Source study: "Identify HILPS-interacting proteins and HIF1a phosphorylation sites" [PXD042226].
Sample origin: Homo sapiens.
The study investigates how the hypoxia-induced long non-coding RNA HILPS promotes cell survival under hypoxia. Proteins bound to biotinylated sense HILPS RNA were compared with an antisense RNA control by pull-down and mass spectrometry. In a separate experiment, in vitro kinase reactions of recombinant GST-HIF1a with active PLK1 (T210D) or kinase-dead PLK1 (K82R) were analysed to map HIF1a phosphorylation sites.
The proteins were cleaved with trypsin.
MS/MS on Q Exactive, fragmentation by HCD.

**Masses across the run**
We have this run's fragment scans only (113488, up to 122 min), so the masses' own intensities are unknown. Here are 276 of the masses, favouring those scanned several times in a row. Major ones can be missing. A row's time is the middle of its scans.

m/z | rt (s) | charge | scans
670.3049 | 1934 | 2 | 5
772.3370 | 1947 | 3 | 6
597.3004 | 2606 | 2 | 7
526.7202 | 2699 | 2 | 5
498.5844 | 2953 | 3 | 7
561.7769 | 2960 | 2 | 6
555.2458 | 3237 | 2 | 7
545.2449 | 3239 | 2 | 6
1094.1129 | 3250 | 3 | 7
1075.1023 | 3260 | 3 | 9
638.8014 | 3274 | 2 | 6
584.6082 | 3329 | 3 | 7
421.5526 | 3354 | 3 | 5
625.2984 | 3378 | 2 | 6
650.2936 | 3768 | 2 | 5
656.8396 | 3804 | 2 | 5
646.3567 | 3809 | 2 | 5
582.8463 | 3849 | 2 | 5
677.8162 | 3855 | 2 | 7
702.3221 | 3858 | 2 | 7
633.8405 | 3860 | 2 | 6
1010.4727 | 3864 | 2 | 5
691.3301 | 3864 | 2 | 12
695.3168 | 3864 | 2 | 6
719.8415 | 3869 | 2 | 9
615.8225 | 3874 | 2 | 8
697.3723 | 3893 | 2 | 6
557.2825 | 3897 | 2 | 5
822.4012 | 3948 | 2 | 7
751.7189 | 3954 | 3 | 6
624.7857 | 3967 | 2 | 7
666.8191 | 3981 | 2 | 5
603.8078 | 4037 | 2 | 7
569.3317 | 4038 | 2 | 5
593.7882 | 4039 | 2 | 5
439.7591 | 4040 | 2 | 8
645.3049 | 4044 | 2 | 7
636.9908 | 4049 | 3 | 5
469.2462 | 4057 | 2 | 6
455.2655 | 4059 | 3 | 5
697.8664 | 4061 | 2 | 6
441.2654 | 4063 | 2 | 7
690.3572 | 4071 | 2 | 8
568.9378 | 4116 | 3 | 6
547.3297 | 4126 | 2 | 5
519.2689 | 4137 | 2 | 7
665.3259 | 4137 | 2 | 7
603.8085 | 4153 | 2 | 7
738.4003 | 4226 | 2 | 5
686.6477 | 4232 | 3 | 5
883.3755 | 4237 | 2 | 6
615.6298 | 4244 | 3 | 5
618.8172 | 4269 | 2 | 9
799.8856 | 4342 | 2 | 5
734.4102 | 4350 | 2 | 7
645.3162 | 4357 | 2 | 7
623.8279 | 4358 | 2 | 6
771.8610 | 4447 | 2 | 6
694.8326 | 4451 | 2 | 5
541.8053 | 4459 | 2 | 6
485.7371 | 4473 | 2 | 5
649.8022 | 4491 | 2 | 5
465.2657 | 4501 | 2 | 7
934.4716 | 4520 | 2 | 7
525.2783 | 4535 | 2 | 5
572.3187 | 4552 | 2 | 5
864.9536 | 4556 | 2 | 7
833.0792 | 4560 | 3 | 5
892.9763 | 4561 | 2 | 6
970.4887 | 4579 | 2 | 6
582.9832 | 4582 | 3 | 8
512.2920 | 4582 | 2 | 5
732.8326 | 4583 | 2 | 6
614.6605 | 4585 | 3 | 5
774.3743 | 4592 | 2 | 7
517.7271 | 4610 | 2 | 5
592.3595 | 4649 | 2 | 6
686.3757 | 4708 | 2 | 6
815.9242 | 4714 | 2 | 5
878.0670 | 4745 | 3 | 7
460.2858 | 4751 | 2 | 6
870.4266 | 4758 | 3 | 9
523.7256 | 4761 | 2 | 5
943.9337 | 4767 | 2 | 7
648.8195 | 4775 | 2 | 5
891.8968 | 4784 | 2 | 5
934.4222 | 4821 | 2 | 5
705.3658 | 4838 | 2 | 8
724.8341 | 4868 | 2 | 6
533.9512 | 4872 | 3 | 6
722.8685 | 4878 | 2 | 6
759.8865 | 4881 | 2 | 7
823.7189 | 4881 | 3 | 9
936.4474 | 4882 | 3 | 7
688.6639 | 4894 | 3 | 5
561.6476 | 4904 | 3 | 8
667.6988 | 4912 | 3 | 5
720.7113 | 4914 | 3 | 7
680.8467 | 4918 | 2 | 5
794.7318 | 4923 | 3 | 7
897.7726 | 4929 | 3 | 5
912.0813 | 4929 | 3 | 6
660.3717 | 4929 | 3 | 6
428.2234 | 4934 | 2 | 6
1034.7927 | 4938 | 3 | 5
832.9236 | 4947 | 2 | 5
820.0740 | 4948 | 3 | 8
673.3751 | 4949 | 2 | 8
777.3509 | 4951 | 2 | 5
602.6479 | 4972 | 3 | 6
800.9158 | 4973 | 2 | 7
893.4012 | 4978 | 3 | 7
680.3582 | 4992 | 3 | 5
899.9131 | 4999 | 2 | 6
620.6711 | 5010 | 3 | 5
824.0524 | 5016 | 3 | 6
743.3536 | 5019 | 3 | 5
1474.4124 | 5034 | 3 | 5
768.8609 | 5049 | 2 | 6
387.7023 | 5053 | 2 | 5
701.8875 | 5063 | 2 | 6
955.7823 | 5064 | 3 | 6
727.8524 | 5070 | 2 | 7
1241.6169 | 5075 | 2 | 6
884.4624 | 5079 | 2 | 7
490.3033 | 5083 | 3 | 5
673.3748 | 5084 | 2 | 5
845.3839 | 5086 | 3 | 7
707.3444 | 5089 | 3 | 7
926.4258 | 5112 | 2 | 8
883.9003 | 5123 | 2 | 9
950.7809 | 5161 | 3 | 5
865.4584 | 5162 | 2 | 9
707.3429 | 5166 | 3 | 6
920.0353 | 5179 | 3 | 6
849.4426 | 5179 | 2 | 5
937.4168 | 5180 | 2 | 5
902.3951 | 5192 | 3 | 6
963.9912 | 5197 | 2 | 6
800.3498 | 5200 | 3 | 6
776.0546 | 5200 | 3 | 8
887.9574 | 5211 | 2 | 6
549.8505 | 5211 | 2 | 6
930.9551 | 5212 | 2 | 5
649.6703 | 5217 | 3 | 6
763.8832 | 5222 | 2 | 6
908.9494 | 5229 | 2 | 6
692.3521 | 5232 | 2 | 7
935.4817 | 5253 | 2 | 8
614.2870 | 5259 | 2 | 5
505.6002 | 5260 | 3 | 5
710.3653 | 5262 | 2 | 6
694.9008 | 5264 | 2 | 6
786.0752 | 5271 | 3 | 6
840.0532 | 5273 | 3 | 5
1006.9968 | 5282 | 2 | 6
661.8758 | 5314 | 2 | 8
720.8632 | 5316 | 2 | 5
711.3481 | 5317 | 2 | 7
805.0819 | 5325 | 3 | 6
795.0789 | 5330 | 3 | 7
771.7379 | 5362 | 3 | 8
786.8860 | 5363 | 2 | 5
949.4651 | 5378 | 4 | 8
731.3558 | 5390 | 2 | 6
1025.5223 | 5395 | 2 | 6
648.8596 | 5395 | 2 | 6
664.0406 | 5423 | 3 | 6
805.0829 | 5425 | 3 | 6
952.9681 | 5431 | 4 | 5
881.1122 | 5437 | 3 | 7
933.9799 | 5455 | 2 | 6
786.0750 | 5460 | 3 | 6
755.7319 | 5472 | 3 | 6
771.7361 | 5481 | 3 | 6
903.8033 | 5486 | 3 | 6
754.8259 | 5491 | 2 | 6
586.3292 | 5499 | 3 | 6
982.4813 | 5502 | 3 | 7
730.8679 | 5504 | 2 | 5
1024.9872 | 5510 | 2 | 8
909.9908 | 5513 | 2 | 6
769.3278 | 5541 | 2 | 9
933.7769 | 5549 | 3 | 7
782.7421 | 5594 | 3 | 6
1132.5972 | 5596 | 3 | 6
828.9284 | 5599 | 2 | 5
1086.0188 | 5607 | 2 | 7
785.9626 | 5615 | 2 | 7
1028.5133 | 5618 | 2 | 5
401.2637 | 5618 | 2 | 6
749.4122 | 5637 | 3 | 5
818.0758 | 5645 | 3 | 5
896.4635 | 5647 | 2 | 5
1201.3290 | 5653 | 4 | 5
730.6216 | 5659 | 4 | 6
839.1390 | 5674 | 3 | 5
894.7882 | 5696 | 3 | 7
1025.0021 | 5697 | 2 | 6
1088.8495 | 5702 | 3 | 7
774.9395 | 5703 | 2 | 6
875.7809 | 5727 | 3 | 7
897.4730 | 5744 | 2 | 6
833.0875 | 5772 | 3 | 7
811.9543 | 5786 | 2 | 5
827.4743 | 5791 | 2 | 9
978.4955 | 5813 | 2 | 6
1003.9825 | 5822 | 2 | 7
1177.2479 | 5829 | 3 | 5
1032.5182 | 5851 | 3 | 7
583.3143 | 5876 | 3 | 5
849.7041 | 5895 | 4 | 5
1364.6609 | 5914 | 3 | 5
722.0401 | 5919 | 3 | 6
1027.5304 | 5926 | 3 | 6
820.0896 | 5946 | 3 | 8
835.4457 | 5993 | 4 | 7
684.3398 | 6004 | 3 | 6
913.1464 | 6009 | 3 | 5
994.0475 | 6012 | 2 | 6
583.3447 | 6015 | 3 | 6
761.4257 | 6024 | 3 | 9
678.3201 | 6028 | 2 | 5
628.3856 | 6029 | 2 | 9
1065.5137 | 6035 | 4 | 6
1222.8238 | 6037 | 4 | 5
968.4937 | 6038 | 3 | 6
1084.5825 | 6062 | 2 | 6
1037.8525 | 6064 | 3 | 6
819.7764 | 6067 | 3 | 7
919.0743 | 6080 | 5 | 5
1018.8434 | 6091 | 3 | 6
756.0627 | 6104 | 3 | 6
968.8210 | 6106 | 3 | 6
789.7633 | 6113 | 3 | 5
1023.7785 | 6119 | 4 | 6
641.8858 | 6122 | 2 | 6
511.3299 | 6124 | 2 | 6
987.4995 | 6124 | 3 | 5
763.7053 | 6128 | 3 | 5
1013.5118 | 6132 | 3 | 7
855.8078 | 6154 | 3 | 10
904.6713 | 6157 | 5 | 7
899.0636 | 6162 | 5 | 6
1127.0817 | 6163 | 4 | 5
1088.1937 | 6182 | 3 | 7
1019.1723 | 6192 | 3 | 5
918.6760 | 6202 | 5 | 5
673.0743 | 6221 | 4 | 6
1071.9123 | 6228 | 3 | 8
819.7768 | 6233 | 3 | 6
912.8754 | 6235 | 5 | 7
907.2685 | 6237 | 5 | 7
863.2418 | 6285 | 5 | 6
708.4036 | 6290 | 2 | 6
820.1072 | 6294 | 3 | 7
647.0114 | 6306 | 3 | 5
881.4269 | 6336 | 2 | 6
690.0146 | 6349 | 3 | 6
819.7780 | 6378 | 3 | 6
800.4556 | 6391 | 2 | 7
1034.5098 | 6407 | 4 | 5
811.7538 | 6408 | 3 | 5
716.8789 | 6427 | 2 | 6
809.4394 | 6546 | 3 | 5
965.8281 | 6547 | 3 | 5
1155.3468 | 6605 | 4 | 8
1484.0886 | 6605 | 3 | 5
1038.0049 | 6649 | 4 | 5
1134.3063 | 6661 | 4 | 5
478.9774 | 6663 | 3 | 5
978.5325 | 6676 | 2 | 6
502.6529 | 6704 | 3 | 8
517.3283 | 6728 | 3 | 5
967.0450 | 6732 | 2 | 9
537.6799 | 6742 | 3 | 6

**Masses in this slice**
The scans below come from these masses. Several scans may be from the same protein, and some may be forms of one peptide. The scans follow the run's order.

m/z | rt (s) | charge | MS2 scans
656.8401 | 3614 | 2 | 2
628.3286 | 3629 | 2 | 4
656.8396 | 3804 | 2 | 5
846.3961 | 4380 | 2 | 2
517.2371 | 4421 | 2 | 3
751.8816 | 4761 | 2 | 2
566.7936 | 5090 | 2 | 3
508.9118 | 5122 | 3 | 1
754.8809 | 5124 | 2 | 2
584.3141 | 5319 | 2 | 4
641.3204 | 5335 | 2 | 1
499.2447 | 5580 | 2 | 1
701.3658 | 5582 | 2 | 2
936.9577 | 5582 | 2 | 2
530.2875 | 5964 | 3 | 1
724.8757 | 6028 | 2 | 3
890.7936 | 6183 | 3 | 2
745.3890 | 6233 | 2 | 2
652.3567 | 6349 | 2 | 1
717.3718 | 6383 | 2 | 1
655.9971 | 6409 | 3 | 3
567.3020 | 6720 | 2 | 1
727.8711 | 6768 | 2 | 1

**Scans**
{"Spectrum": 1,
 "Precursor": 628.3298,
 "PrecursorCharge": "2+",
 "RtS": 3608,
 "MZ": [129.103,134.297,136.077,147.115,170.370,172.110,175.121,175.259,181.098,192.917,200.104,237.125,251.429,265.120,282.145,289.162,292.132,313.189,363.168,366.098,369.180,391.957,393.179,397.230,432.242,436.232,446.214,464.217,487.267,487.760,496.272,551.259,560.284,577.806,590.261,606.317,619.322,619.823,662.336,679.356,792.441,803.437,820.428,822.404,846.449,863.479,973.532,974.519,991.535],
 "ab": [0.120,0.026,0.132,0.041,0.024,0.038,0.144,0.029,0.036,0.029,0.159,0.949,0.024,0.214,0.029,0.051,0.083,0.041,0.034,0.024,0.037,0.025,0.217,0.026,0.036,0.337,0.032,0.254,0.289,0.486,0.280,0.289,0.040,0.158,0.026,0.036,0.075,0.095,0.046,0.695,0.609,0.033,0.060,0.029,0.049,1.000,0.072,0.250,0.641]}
Fragment assignments:
136.077 immonium Y
172.110 internal QA-CO
175.121 y(1)
200.104 internal QA
237.125 a(2)
265.120 b(2)
289.162 y(2)
292.132 internal YQ
313.189 internal QAI
363.168 internal YQA
393.179 b(3)
432.242 y(7)++
436.232 y(3)
464.217 b(4)
487.267 y(8)-H2O++
487.760 y(8)-NH3++
496.272 y(8)++
551.259 y(4)
577.806 y(9)++
619.322 precursor-H2O++
619.823 precursor-H2O++ isotope
662.336 y(5)-NH3
679.356 y(5)
792.441 y(6)
820.428 b(7)
846.449 y(7)-NH3
863.479 y(7)
973.532 y(8)-H2O
974.519 y(8)-NH3
991.535 y(8)
First choice: TYQAIKDFNR, probability 0.99

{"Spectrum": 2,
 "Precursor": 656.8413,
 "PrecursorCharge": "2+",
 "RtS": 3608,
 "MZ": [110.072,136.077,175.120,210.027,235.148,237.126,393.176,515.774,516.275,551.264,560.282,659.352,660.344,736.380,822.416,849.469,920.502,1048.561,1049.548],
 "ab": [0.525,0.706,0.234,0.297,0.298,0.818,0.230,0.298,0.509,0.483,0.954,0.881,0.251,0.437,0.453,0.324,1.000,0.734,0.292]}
Relative to scan 1, this peptide measures about 57.02 Da heavier. Recurring here: that scan's b(3), y(1) and y(4). Shifted by that mass: that scan's y(5) to 736.380, y(6) to 849.469, y(7) to 920.502, y(8) to 1048.561.
Fragment assignments:
136.077 immonium Y
175.120 y(1)
237.126 a(2)
393.176 b(3)
515.774 y(8)-H2O++
516.275 y(8)-NH3++
551.264 y(4)
736.380 y(5)
849.469 y(6)
920.502 y(7)
1048.561 y(8)
First choice: TYQAIK(+57.02)DFNR, probability 0.70 or none of these, probability 0.30

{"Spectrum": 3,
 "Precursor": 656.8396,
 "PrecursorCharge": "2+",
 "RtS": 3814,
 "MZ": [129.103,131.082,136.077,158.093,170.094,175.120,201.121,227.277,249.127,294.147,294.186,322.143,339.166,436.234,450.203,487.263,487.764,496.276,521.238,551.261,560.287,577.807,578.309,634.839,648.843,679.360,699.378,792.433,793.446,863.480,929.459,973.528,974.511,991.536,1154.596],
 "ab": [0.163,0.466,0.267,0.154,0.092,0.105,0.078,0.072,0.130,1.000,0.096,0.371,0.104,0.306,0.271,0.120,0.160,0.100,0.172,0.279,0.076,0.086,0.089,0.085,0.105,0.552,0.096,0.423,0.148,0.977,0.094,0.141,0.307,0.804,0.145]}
Compared with scan 1, the neutral mass is about 57.02 Da heavier. The peaks in common include scan 1's y(3), y(4), y(5), y(6), y(7), y(8), y(8)++ and y(9)++. Moved by the same mass: that scan's b(2) to 322.143, b(3) to 450.203, b(4) to 521.238.
Fragment assignments:
131.082 a(1)
136.077 immonium Y
158.093 y(1)-NH3
175.120 y(1)
294.147 a(2)
322.143 b(2)
436.234 y(3)
450.203 b(3)
487.263 y(8)-H2O++
487.764 y(8)-NH3++
496.276 y(8)++
521.238 b(4)
551.261 y(4)
577.807 y(9)++
578.309 y(9)++ isotope
679.360 y(5)
792.433 y(6)
863.480 y(7)
973.528 y(8)-H2O
974.511 y(8)-NH3
991.536 y(8)
1154.596 y(9)
First choice: (+57.02)-TYQAIKDFNR, probability 0.75 or none of these, probability 0.25

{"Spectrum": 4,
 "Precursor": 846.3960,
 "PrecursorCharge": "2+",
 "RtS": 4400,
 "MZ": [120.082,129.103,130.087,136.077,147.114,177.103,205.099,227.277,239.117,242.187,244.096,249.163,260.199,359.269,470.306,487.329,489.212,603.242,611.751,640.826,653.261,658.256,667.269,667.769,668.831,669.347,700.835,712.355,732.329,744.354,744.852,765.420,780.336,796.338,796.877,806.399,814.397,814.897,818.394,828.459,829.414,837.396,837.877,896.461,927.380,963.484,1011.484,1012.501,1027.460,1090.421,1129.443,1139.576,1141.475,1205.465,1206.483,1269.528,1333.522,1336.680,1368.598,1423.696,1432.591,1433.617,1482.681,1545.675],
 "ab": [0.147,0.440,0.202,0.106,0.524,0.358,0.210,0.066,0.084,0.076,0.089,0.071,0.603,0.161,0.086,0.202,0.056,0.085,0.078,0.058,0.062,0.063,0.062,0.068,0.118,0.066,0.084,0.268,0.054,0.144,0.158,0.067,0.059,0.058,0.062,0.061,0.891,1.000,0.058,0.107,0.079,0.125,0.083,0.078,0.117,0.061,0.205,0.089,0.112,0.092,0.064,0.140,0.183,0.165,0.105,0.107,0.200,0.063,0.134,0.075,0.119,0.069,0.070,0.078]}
Fragment assignments:
120.082 immonium F
129.103 y(1)-H2O
130.087 y(1)-NH3
136.077 immonium Y
147.114 y(1)
177.103 a(2)
205.099 b(2)
242.187 y(2)-H2O
244.096 internal DQ
260.199 y(2)
359.269 y(3)
470.306 y(4)-NH3
487.329 y(4)
489.212 b(6)-CH4SO
603.242 b(11)++
658.256 b(12)-H2O++
667.269 b(12)++
667.769 b(12)++ isotope
700.835 y(12)++
712.355 y(13)-CH4SO++
744.354 y(13)++
744.852 y(13)++ isotope
765.420 y(6)
796.338 b(8)
814.397 precursor-CH4SO++
814.897 precursor-CH4SO++ isotope
837.396 precursor-H2O++
837.877 precursor-NH3++
896.461 y(7)
927.380 b(9)
1011.484 y(8)
1090.421 b(10)
1139.576 y(9)
1141.475 b(11)-CH4SO
1205.465 b(11)
1269.528 b(12)-CH4SO
1333.522 b(12)
1368.598 b(13)-CH4SO
1423.696 y(13)-CH4SO
1432.591 b(13)
1545.675 b(14)
First choice: GFSGGM(+15.99)KDMYDQVLK, probability 0.99

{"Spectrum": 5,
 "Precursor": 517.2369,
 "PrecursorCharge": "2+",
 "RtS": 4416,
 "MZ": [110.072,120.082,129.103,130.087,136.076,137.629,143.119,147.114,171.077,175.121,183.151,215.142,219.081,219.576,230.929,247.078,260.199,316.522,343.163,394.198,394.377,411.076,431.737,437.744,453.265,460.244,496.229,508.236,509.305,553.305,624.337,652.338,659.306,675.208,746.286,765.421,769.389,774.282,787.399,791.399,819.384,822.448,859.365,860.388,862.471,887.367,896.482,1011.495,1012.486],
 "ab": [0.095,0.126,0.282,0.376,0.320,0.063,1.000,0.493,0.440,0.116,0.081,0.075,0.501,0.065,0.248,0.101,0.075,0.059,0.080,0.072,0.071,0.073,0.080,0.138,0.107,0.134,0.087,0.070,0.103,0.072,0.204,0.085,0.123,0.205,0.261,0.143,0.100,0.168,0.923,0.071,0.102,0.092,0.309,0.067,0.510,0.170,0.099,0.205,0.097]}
Against scan 4, this peptide measures about 658.32 Da lighter. Recurring here: that scan's y(1) and y(2). Moved by the same mass: that scan's b(12) to 675.208 (b(5) here), b(13) to 774.282 (b(6) here), b(14) to 887.367 (b(7) here).
Fragment assignments:
129.103 y(1)-H2O
130.087 y(1)-NH3
136.076 immonium Y
147.114 y(1)
219.081 a(2)
247.078 b(2)
260.199 y(2)
394.198 y(6)++
508.236 precursor-H2O++
624.337 y(5)
675.208 b(5)
746.286 a(6)
769.389 y(6)-H2O
774.282 b(6)
787.399 y(6)
859.365 a(7)
887.367 b(7)
First choice: DMYDQVLK + a sodium ion in place of a proton (+21.982 Da) (site open), probability 0.90

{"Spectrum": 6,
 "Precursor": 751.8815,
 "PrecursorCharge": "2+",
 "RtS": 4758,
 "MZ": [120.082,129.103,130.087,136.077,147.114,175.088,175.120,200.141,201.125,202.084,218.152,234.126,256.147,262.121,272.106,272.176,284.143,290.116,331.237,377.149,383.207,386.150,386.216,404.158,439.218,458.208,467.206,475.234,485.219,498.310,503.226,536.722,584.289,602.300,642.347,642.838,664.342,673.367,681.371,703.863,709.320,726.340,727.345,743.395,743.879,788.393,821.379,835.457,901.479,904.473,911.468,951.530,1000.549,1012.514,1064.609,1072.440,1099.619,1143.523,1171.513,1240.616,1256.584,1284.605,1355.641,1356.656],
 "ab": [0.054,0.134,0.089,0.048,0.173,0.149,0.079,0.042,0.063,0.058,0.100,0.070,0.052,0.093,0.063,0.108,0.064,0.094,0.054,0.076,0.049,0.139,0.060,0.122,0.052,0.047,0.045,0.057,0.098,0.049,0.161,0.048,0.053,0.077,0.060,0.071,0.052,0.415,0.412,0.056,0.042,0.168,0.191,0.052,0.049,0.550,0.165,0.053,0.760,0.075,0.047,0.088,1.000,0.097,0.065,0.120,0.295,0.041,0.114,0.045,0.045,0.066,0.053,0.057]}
Fragment assignments:
175.120 y(1)
201.125 internal SI
202.084 b(3)
262.121 internal SW(+15.99)-CO
272.106 internal SW(+15.99)-H2O
272.176 y(2)
290.116 internal SW(+15.99)
386.150 b(4)-H2O
386.216 y(3)
404.158 b(4)
475.234 a(5)
485.219 b(5)-H2O
503.226 b(5)
584.289 b(6)-H2O
602.300 b(6)
642.347 y(11)-H2O++
642.838 y(11)-NH3++
673.367 y(6)
788.393 y(7)
901.479 y(8)
1000.549 y(9)
1099.619 y(10)
First choice: GGSW(+15.99)VVIDSSINPR, probability 0.90

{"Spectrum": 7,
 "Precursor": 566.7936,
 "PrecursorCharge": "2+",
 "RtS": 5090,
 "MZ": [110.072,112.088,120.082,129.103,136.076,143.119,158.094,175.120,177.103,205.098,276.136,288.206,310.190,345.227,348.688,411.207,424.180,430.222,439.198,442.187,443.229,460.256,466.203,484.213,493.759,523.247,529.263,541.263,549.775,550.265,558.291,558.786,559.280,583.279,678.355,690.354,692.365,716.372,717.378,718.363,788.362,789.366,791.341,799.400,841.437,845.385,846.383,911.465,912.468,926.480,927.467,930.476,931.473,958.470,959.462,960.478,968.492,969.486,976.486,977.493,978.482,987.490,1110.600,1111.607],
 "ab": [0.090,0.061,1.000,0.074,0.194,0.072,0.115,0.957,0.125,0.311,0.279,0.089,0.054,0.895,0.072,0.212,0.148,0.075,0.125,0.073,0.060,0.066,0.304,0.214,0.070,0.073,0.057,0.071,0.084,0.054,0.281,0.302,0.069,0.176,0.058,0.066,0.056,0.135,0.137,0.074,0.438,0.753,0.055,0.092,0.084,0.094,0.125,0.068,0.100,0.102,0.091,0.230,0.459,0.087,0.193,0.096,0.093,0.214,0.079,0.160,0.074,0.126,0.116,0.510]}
Fragment assignments:
112.088 immonium R-NH3
120.082 immonium F
136.076 immonium Y
158.094 y(1)-NH3
175.120 y(1)
177.103 a(2)
205.098 b(2)
276.136 b(3)
288.206 y(2)
345.227 y(3)
411.207 a(4)
439.198 b(4)
788.362 b(7)
845.385 b(8)
911.465 y(8)-NH3
930.476 a(9)
958.470 b(9)
968.492 y(9)-NH3
First choice: FGAYIVDGLR with a sodium ion in place of a proton (+21.982 Da) (unlocalised), probability 0.90

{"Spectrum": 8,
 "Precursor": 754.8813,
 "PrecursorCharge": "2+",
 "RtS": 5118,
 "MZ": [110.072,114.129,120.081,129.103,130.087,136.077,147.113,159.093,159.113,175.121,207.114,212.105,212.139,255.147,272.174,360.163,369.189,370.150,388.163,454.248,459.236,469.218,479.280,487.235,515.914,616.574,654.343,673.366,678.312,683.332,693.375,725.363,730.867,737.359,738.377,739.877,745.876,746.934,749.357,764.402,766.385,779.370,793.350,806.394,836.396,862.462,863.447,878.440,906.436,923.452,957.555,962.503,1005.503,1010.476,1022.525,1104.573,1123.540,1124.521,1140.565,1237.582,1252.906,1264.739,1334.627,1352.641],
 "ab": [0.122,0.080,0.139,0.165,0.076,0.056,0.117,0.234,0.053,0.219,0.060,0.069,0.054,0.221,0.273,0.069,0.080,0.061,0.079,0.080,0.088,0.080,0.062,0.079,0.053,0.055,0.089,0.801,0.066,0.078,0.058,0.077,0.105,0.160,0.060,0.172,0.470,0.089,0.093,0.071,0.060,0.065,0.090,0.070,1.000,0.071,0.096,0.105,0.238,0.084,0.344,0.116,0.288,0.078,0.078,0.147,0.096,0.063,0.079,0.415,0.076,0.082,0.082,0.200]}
Relative to scan 6, the neutral mass is about 6.00 Da heavier. The peaks in common include that scan's y(1), y(2) and y(6).
Fragment assignments:
159.093 immonium W
175.121 y(1)
212.105 internal NP
255.147 y(2)-NH3
272.174 y(2)
369.189 y(3)-NH3
370.150 b(4)-H2O
388.163 b(4)
459.236 a(5)
469.218 b(5)-H2O
487.235 b(5)
654.343 y(11)++
673.366 y(6)
745.876 precursor-H2O++
793.350 y(7)-NH3
836.396 b(8)
906.436 y(8)-NH3
923.452 y(8)
1005.503 y(9)-NH3
1022.525 y(9)
1104.573 y(10)-NH3
1123.540 b(11)
1237.582 b(12)
1334.627 b(13)
First choice: GGSWVVIDSSINPR, carrying a sodium ion in place of a proton (+21.982 Da) at an undetermined site, probability 0.90

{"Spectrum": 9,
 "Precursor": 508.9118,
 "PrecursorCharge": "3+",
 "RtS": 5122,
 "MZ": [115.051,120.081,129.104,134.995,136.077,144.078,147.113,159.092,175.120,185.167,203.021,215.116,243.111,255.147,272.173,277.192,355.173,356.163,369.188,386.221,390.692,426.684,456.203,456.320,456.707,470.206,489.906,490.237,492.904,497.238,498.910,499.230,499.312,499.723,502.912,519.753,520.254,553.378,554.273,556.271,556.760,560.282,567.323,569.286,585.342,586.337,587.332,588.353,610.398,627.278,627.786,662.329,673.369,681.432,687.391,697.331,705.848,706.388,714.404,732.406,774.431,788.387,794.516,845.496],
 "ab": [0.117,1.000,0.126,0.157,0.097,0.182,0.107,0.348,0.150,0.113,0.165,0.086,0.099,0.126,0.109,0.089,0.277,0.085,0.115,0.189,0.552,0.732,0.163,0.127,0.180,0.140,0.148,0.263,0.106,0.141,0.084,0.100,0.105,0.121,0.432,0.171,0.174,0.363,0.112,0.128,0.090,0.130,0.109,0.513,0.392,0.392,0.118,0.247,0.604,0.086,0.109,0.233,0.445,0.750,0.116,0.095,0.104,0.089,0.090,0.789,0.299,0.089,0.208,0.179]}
Against scan 8, this peptide measures about 15.97 Da heavier. Shared peaks include scan 8's y(1), y(2) and y(6). Moved by the same mass, divided by the ion's charge: scan 8's y(11)++ to 662.329.
Fragment assignments:
115.051 b(2)
159.092 immonium W
175.120 y(1)
255.147 y(2)-NH3
272.173 y(2)
369.188 y(3)-NH3
386.221 y(3)
489.906 y(13)+++
490.237 y(13)+++ isotope
502.912 precursor-H2O+++
519.753 y(9)++
520.254 y(9)++ isotope
560.282 y(10)-H2O++
569.286 y(10)++
586.337 y(5)
662.329 y(11)++
673.369 y(6)
697.331 y(12)-NH3++
705.848 y(12)++
First choice: GGSWVVIDSSINPR with a calcium ion in place of two protons (+37.947 Da); the site is not settled, probability 0.90

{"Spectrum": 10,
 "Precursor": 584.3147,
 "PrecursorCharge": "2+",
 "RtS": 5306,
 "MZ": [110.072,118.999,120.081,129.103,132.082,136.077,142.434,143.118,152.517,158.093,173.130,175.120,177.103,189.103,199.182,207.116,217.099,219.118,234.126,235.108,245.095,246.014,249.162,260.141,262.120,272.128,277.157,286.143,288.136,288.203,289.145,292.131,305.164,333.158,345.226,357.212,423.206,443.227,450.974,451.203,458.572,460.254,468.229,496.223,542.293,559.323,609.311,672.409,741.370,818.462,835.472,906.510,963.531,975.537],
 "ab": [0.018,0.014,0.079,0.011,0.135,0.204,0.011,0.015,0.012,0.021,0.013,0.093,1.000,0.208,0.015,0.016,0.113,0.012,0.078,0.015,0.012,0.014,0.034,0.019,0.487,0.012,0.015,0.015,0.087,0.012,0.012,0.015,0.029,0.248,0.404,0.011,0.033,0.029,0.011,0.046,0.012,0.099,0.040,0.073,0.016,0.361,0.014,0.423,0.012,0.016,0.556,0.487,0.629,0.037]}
Relative to scan 7, this peptide measures about 35.04 Da heavier. Recurring here: that scan's y(1), y(2) and y(3).
Fragment assignments:
120.081 immonium F
136.077 immonium Y
158.093 y(1)-NH3
175.120 y(1)
177.103 a(1)
207.116 internal AY-CO
234.126 a(2)
235.108 internal AY
249.162 internal YI-CO
262.120 b(2)
277.157 internal YI
286.143 internal DGL
288.203 y(2)
292.131 internal GAY
305.164 a(3)
333.158 b(3)
345.226 y(3)
443.227 y(4)-NH3
460.254 y(4)
468.229 a(4)
496.223 b(4)
542.293 y(5)-NH3
559.323 y(5)
609.311 b(5)
672.409 y(6)
835.472 y(7)
906.510 y(8)
963.531 y(9)
First choice: (+57.02)-FGAYIVDGLR, probability 0.85 or none of these, probability 0.15

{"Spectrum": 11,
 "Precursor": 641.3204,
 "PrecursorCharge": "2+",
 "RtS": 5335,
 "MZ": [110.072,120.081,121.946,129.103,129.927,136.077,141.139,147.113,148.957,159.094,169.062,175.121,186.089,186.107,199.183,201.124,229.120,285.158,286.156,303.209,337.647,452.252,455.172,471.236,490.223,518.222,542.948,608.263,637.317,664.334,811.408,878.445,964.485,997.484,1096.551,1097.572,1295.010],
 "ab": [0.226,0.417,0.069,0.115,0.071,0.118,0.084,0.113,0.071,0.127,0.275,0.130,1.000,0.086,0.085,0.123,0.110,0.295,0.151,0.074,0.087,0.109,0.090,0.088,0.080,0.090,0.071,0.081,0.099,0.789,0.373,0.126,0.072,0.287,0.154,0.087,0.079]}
Fragment assignments:
120.081 immonium F
129.103 y(1)-H2O
147.113 y(1)
159.094 immonium W
169.062 b(2)-NH3
186.089 b(2)
285.158 b(3)
286.156 internal VW
452.252 y(4)
471.236 b(4)
664.334 y(6)
811.408 y(7)
997.484 y(8)
1096.551 y(9)
First choice: GQVWFPDSAFK, probability 0.99

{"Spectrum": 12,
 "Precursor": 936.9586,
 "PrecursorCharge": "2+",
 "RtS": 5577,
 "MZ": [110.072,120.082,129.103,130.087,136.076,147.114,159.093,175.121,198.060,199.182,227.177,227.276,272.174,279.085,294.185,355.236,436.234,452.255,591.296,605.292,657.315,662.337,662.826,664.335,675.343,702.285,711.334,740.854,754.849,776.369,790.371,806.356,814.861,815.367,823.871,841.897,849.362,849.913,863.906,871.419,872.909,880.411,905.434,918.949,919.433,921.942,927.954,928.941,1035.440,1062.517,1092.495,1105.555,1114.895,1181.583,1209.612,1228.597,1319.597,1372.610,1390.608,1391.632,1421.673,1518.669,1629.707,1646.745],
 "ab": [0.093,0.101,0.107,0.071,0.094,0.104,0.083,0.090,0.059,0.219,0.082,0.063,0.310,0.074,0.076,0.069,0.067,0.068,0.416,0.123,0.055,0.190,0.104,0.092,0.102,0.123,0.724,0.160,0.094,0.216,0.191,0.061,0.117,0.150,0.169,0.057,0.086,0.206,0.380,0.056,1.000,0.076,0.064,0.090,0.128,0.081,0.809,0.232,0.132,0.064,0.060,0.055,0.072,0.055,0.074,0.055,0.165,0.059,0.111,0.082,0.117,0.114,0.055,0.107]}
Fragment assignments:
120.082 immonium F
129.103 y(1)-H2O
130.087 y(1)-NH3
147.114 y(1)
159.093 immonium W
199.182 a(2)
227.177 b(2)
294.185 y(2)
355.236 b(3)
452.255 y(4)
702.285 y(6)
814.861 y(14)-H2O++
815.367 y(14)-NH3++
823.871 y(14)++
849.362 y(7)
871.419 y(15)-H2O++
880.411 y(15)++
927.954 precursor-H2O++
1035.440 y(8)
1319.597 y(11)
1372.610 y(12)-H2O
1390.608 y(12)
1421.673 b(12)
1518.669 y(13)
1629.707 y(14)-NH3
1646.745 y(14)
First choice: IIQQAGQVWFPDSAFK and a potassium ion in place of a proton (+37.956 Da), position not fixed by the fragments, probability 0.90

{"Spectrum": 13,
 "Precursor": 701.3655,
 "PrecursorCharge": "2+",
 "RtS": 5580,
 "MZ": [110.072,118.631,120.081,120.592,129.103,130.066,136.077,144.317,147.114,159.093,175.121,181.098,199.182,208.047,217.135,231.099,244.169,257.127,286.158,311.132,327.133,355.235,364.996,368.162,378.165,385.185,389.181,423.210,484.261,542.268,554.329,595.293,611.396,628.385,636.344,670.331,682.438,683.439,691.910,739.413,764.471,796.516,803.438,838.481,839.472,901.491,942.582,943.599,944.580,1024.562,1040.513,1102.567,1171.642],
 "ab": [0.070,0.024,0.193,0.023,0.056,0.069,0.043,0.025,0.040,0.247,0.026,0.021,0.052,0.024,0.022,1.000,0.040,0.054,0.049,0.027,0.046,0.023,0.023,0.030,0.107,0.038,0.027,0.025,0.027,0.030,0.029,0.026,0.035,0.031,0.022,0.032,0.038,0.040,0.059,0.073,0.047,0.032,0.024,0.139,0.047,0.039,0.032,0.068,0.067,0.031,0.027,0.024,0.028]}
Fragment assignments:
120.081 immonium F
159.093 immonium W
199.182 a(2)
231.099 y(2)
257.127 internal QQ
286.158 internal VW
355.235 b(3)
378.165 y(3)
385.185 internal QQAG
554.329 b(5)
739.413 b(7)
838.481 b(8)
1024.562 b(9)
1171.642 b(10)
First choice: IIQQAGQVWFPD, probability 0.99

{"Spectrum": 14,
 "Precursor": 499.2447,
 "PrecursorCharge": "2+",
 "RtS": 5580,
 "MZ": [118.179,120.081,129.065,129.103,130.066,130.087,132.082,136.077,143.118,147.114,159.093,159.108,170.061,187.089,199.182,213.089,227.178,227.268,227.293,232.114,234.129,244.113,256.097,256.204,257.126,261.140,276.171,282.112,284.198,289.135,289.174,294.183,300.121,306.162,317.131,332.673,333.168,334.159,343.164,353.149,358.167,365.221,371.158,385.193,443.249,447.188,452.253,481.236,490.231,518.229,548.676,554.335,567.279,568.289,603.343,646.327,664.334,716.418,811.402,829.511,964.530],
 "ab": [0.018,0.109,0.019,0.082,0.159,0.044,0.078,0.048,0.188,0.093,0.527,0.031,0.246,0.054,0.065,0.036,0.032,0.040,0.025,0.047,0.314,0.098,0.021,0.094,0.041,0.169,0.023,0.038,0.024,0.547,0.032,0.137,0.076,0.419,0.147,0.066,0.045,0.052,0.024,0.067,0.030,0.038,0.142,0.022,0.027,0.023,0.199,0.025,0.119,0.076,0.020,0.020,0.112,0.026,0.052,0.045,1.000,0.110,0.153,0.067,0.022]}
Compared with scan 11, this peptide measures about 284.15 Da lighter. Recurring here: scan 11's y(1), y(4), y(6) and y(7).
Fragment assignments:
120.081 immonium F
129.103 y(1)-H2O
130.087 y(1)-NH3
147.114 y(1)
159.093 immonium W
213.089 internal PD
276.171 y(2)-H2O
282.112 internal PDS-H2O
294.183 y(2)
300.121 internal PDS
306.162 a(2)
332.673 y(6)++
334.159 b(2)
365.221 y(3)
371.158 internal PDSA
447.188 internal FPDS
452.253 y(4)
518.229 internal PDSAF
567.279 y(5)
646.327 y(6)-H2O
664.334 y(6)
811.402 y(7)
First choice: WFPDSAFK, probability 0.99

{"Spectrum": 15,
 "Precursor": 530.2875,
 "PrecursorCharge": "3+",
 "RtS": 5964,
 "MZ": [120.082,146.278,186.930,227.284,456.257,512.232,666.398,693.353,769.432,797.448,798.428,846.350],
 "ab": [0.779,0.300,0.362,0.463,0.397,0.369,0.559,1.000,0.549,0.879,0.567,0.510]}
Fragment assignments:
120.082 immonium F
456.257 b(4)
666.398 b(6)
693.353 y(5)
797.448 b(7)
First choice: REGLPLMVFANWR, probability 0.90

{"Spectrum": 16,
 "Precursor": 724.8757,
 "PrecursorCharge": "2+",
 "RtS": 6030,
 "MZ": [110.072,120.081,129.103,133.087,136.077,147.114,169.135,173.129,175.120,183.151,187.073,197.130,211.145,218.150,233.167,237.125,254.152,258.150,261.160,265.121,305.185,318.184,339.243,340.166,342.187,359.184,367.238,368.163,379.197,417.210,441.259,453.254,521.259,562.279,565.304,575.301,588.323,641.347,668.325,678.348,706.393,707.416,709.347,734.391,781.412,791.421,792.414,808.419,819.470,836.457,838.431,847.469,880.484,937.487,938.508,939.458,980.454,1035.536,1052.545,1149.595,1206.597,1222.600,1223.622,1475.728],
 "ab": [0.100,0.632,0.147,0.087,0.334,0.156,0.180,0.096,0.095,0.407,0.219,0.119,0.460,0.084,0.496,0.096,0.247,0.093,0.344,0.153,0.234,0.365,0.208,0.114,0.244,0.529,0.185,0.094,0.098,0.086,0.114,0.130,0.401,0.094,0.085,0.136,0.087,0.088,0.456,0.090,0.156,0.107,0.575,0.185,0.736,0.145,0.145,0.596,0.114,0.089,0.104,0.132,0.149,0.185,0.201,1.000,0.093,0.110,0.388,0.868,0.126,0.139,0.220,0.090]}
Fragment assignments:
120.081 immonium F
175.120 y(1)
187.073 b(2)
318.184 internal VFA
342.187 internal PLM
359.184 y(2)-H2O
379.197 b(4)-H2O
441.259 internal PLMV
562.279 y(4)
575.301 y(9)++
588.323 internal PLMVF
709.347 y(5)
808.419 y(6)
939.458 y(7)
1052.545 y(8)
1149.595 y(9)
First choice: EGLPLMVFANW(+15.99)R, probability 0.70 or none of these, probability 0.30

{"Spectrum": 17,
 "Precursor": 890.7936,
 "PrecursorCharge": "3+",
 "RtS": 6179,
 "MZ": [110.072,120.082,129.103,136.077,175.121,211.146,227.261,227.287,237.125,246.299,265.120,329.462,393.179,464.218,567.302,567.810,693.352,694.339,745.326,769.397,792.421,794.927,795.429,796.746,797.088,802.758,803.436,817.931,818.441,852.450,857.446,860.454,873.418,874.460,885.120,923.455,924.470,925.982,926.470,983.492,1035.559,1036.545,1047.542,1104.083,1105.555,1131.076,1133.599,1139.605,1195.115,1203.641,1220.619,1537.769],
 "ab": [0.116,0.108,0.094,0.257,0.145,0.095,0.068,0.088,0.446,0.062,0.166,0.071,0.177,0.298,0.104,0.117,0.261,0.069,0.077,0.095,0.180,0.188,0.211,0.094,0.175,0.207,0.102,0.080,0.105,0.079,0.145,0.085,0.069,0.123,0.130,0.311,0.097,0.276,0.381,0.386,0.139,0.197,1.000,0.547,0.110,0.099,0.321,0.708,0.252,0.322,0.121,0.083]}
Against scan 1, this peptide measures about 1414.71 Da heavier. The peaks in common include that scan's b(2), b(3), b(4) and y(1). Shifted by that mass, divided by the ion's charge: that scan's y(7)++ to 1139.605 (y(19)++ here), y(8)++ to 1203.641 (y(20)++ here).
Fragment assignments:
120.082 immonium F
136.077 immonium Y
175.121 y(1)
211.146 internal LP
237.125 a(2)
265.120 b(2)
393.179 b(3)
464.218 b(4)
567.302 y(9)++
693.352 y(5)
769.397 b(13)++
792.421 y(6)
794.927 y(13)++
795.429 y(13)++ isotope
802.758 y(20)+++
817.931 b(14)++
852.450 y(14)++
874.460 b(15)++
885.120 precursor-NH3+++
923.455 y(7)
925.982 y(15)++
983.492 y(16)++
1036.545 y(8)
1047.542 y(17)++
1104.083 y(18)++
1131.076 y(19)-NH3++
1133.599 y(9)
1139.605 y(19)++
1195.115 y(20)-NH3++
1203.641 y(20)++
1220.619 b(10)-H2O
1537.769 b(13)
First choice: TYQAIKDFN(+0.98)REGLPLMVFANWR, probability 0.90

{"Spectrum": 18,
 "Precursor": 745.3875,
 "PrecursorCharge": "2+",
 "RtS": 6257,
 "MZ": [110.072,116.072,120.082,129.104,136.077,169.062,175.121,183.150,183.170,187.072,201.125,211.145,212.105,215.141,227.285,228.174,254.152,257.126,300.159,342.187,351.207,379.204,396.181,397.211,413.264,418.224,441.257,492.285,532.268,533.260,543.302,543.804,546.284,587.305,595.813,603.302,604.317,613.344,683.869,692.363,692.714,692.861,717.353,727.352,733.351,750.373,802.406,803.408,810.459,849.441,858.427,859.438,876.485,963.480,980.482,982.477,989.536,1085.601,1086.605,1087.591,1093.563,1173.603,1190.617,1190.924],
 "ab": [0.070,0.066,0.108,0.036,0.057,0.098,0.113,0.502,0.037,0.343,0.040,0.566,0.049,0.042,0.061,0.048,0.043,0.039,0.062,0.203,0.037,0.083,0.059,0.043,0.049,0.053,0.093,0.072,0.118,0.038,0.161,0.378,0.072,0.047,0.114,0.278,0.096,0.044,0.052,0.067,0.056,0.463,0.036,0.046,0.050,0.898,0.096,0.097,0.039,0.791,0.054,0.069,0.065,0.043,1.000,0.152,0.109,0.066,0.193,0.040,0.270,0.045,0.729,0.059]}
Fragment assignments: no ion series assigned
First choice: none found

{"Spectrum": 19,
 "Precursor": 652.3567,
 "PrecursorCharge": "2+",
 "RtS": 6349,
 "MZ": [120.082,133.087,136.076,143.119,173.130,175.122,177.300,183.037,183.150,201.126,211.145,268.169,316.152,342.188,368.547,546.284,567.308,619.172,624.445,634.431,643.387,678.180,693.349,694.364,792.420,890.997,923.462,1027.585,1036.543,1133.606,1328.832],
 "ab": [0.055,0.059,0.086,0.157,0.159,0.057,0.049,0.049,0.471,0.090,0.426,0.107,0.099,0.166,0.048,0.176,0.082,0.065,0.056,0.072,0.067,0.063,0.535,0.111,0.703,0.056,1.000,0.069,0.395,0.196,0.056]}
Relative to scan 17, this peptide measures about 1366.66 Da lighter. The peaks in common include scan 17's y(1), y(5), y(6), y(7), y(8), y(9) and y(9)++.
Fragment assignments:
120.082 immonium F
143.119 a(2)
175.122 y(1)
183.150 internal LP-CO
211.145 internal LP
268.169 b(3)
342.188 internal PLM
546.284 y(4)
567.308 y(9)++
693.349 y(5)
792.420 y(6)
923.462 y(7)
1036.543 y(8)
1133.606 y(9)
First choice: GLPLMVFANWR, probability 0.99

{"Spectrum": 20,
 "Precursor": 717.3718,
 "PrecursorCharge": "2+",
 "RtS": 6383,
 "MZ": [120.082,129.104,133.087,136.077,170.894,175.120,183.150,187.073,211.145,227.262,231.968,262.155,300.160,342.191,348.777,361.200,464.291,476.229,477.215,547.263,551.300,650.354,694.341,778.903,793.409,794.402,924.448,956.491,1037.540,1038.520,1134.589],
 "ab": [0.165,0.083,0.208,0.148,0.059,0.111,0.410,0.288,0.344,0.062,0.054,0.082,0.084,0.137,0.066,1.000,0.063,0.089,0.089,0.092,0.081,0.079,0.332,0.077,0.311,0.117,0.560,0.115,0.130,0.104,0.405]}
Fragment assignments:
120.082 immonium F
175.120 y(1)
183.150 internal LP-CO
187.073 b(2)
211.145 internal LP
300.160 b(3)
361.200 y(2)
476.229 y(3)
547.263 y(4)
694.341 y(5)
793.409 y(6)
924.448 y(7)
1037.540 y(8)
1134.589 y(9)
First choice: EGLPLMVFAN(+0.98)WR, probability 0.99

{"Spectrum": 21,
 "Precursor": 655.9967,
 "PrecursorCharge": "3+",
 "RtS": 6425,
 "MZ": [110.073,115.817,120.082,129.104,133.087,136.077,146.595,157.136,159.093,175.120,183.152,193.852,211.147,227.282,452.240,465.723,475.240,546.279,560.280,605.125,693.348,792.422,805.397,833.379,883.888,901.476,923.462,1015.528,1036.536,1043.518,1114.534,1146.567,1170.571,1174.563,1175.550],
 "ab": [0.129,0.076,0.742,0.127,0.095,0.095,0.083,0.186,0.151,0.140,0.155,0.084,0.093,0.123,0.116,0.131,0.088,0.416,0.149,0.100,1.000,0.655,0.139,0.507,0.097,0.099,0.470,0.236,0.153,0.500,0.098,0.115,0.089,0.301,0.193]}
Compared with scan 17, this peptide measures about 704.39 Da lighter. The peaks in common include that scan's y(1), y(5), y(6), y(7) and y(8). Shifted by that mass: that scan's b(13) to 833.379 (b(7) here).
Fragment assignments:
120.082 immonium F
159.093 immonium W
175.120 y(1)
211.147 internal LP
465.723 b(8)++
475.240 y(3)
546.279 y(4)
693.348 y(5)
792.422 y(6)
833.379 b(7)
923.462 y(7)
1015.528 a(9)
1036.536 y(8)
1043.518 b(9)
1146.567 a(10)
1174.563 b(10)
First choice: DFN(+0.98)REGLPLMVFANWR, probability 0.90

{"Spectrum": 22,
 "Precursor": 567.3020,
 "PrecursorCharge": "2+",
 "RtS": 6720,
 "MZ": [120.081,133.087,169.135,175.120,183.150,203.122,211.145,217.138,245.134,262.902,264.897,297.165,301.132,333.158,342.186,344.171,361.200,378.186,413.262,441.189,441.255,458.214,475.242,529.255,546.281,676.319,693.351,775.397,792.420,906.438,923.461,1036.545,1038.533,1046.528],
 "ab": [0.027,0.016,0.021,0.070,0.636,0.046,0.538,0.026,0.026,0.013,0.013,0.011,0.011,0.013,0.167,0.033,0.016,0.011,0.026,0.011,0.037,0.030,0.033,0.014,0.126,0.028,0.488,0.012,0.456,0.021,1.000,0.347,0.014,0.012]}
Compared with scan 19, this peptide measures about 170.11 Da lighter. Recurring here: scan 19's y(1), y(4), y(5), y(6), y(7) and y(8).
Fragment assignments:
120.081 immonium F
175.120 y(1)
183.150 a(2)
211.145 b(2)
217.138 internal LM-CO
245.134 internal LM
301.132 internal NW
333.158 internal FAN
342.186 b(3)
344.171 y(2)-NH3
361.200 y(2)
378.186 internal MVF
413.262 a(4)
441.255 b(4)
458.214 y(3)-NH3
475.242 y(3)
529.255 y(4)-NH3
546.281 y(4)
676.319 y(5)-NH3
693.351 y(5)
775.397 y(6)-NH3
792.420 y(6)
906.438 y(7)-NH3
923.461 y(7)
1036.545 y(8)
First choice: PLMVFANWR, probability 0.99

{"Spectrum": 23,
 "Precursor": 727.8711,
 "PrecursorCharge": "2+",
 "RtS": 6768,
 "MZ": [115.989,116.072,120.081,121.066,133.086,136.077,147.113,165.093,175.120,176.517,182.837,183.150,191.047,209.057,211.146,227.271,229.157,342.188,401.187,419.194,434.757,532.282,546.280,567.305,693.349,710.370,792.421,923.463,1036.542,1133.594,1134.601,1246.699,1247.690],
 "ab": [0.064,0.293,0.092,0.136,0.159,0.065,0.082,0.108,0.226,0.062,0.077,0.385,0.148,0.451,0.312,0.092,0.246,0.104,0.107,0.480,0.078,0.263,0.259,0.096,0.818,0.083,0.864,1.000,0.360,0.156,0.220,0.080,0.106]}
Against scan 19, the neutral mass is about 151.03 Da heavier. Recurring here: scan 19's y(1), y(4), y(5), y(6), y(7), y(8), y(9) and y(9)++. Moved by the same mass: scan 19's b(3) to 419.194 (b(4) here).
Fragment assignments:
120.081 immonium F
175.120 y(1)
183.150 internal LP-CO
191.047 b(2)-H2O
209.057 b(2)
211.146 internal LP
342.188 internal PLM
401.187 b(4)-H2O
419.194 b(4)
532.282 b(5)
546.280 y(4)
567.305 y(9)++
693.349 y(5)
792.421 y(6)
923.463 y(7)
1036.542 y(8)
1133.594 y(9)
1134.601 y(9) isotope
1246.699 y(10)
First choice: EGLPLMVFANWR with a sodium ion in place of a proton (+21.982 Da); the site is not settled, probability 0.90

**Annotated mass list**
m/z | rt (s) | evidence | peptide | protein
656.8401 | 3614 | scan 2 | TYQAIK(+57.02)DFNR (uncertain) | ACACA, if the peptide is right
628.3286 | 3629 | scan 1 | TYQAIKDFNR | ACACA
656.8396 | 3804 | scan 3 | (+57.02)-TYQAIKDFNR (uncertain) | ACACA, if the peptide is right
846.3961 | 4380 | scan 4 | GFSGGM(+15.99)KDMYDQVLK | ACACA (or a close relative)
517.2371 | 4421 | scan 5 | DMYDQVLK with a sodium ion in place of a proton (+21.982 Da) (unlocalised) | ACACA (or a close relative)
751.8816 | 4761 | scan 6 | GGSW(+15.99)VVIDSSINPR | ACACA
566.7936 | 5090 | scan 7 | FGAYIVDGLR + a sodium ion in place of a proton (+21.982 Da) (site open) | ACACA (or a close relative)
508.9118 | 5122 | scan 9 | GGSWVVIDSSINPR and a calcium ion in place of two protons (+37.947 Da), position not fixed by the fragments | ACACA
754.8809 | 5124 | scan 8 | GGSWVVIDSSINPR and a sodium ion in place of a proton (+21.982 Da), position not fixed by the fragments | ACACA
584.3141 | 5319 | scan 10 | (+57.02)-FGAYIVDGLR | ACACA (or a close relative)
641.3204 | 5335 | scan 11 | GQVWFPDSAFK | ACACA
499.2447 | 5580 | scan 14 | WFPDSAFK | ACACA
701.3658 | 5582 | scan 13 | IIQQAGQVWFPD | ACACA (or a close relative)
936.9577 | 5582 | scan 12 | IIQQAGQVWFPDSAFK, carrying a potassium ion in place of a proton (+37.956 Da) at an undetermined site | ACACA
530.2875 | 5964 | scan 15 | REGLPLMVFANWR | ACACA
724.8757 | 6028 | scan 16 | EGLPLMVFANW(+15.99)R (uncertain) | ACACA, if the peptide is right
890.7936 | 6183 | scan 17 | TYQAIKDFN(+0.98)REGLPLMVFANWR | ACACA
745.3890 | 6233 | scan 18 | unassigned | -
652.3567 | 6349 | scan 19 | GLPLMVFANWR | ACACA
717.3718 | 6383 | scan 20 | EGLPLMVFAN(+0.98)WR | ACACA
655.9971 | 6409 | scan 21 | DFN(+0.98)REGLPLMVFANWR | ACACA
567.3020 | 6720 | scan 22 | PLMVFANWR | ACACA
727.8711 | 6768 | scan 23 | EGLPLMVFANWR with a sodium ion in place of a proton (+21.982 Da); the site is not settled | ACACA

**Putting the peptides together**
- Scans 1, 4, 5, 6, 7, 8, 9, 10, 11, 12, 13, 14, 15, 17, 19, 20, 21, 22 and 23: 15 peptides of Acetyl-CoA carboxylase 1 (ACACA, Q13085). These scans cover residues 2010-2072 and 2090-2103 of its 2346 residues. 4 of the peptides could also come from a close relative. Scans 2, 3 and 16 may belong here too.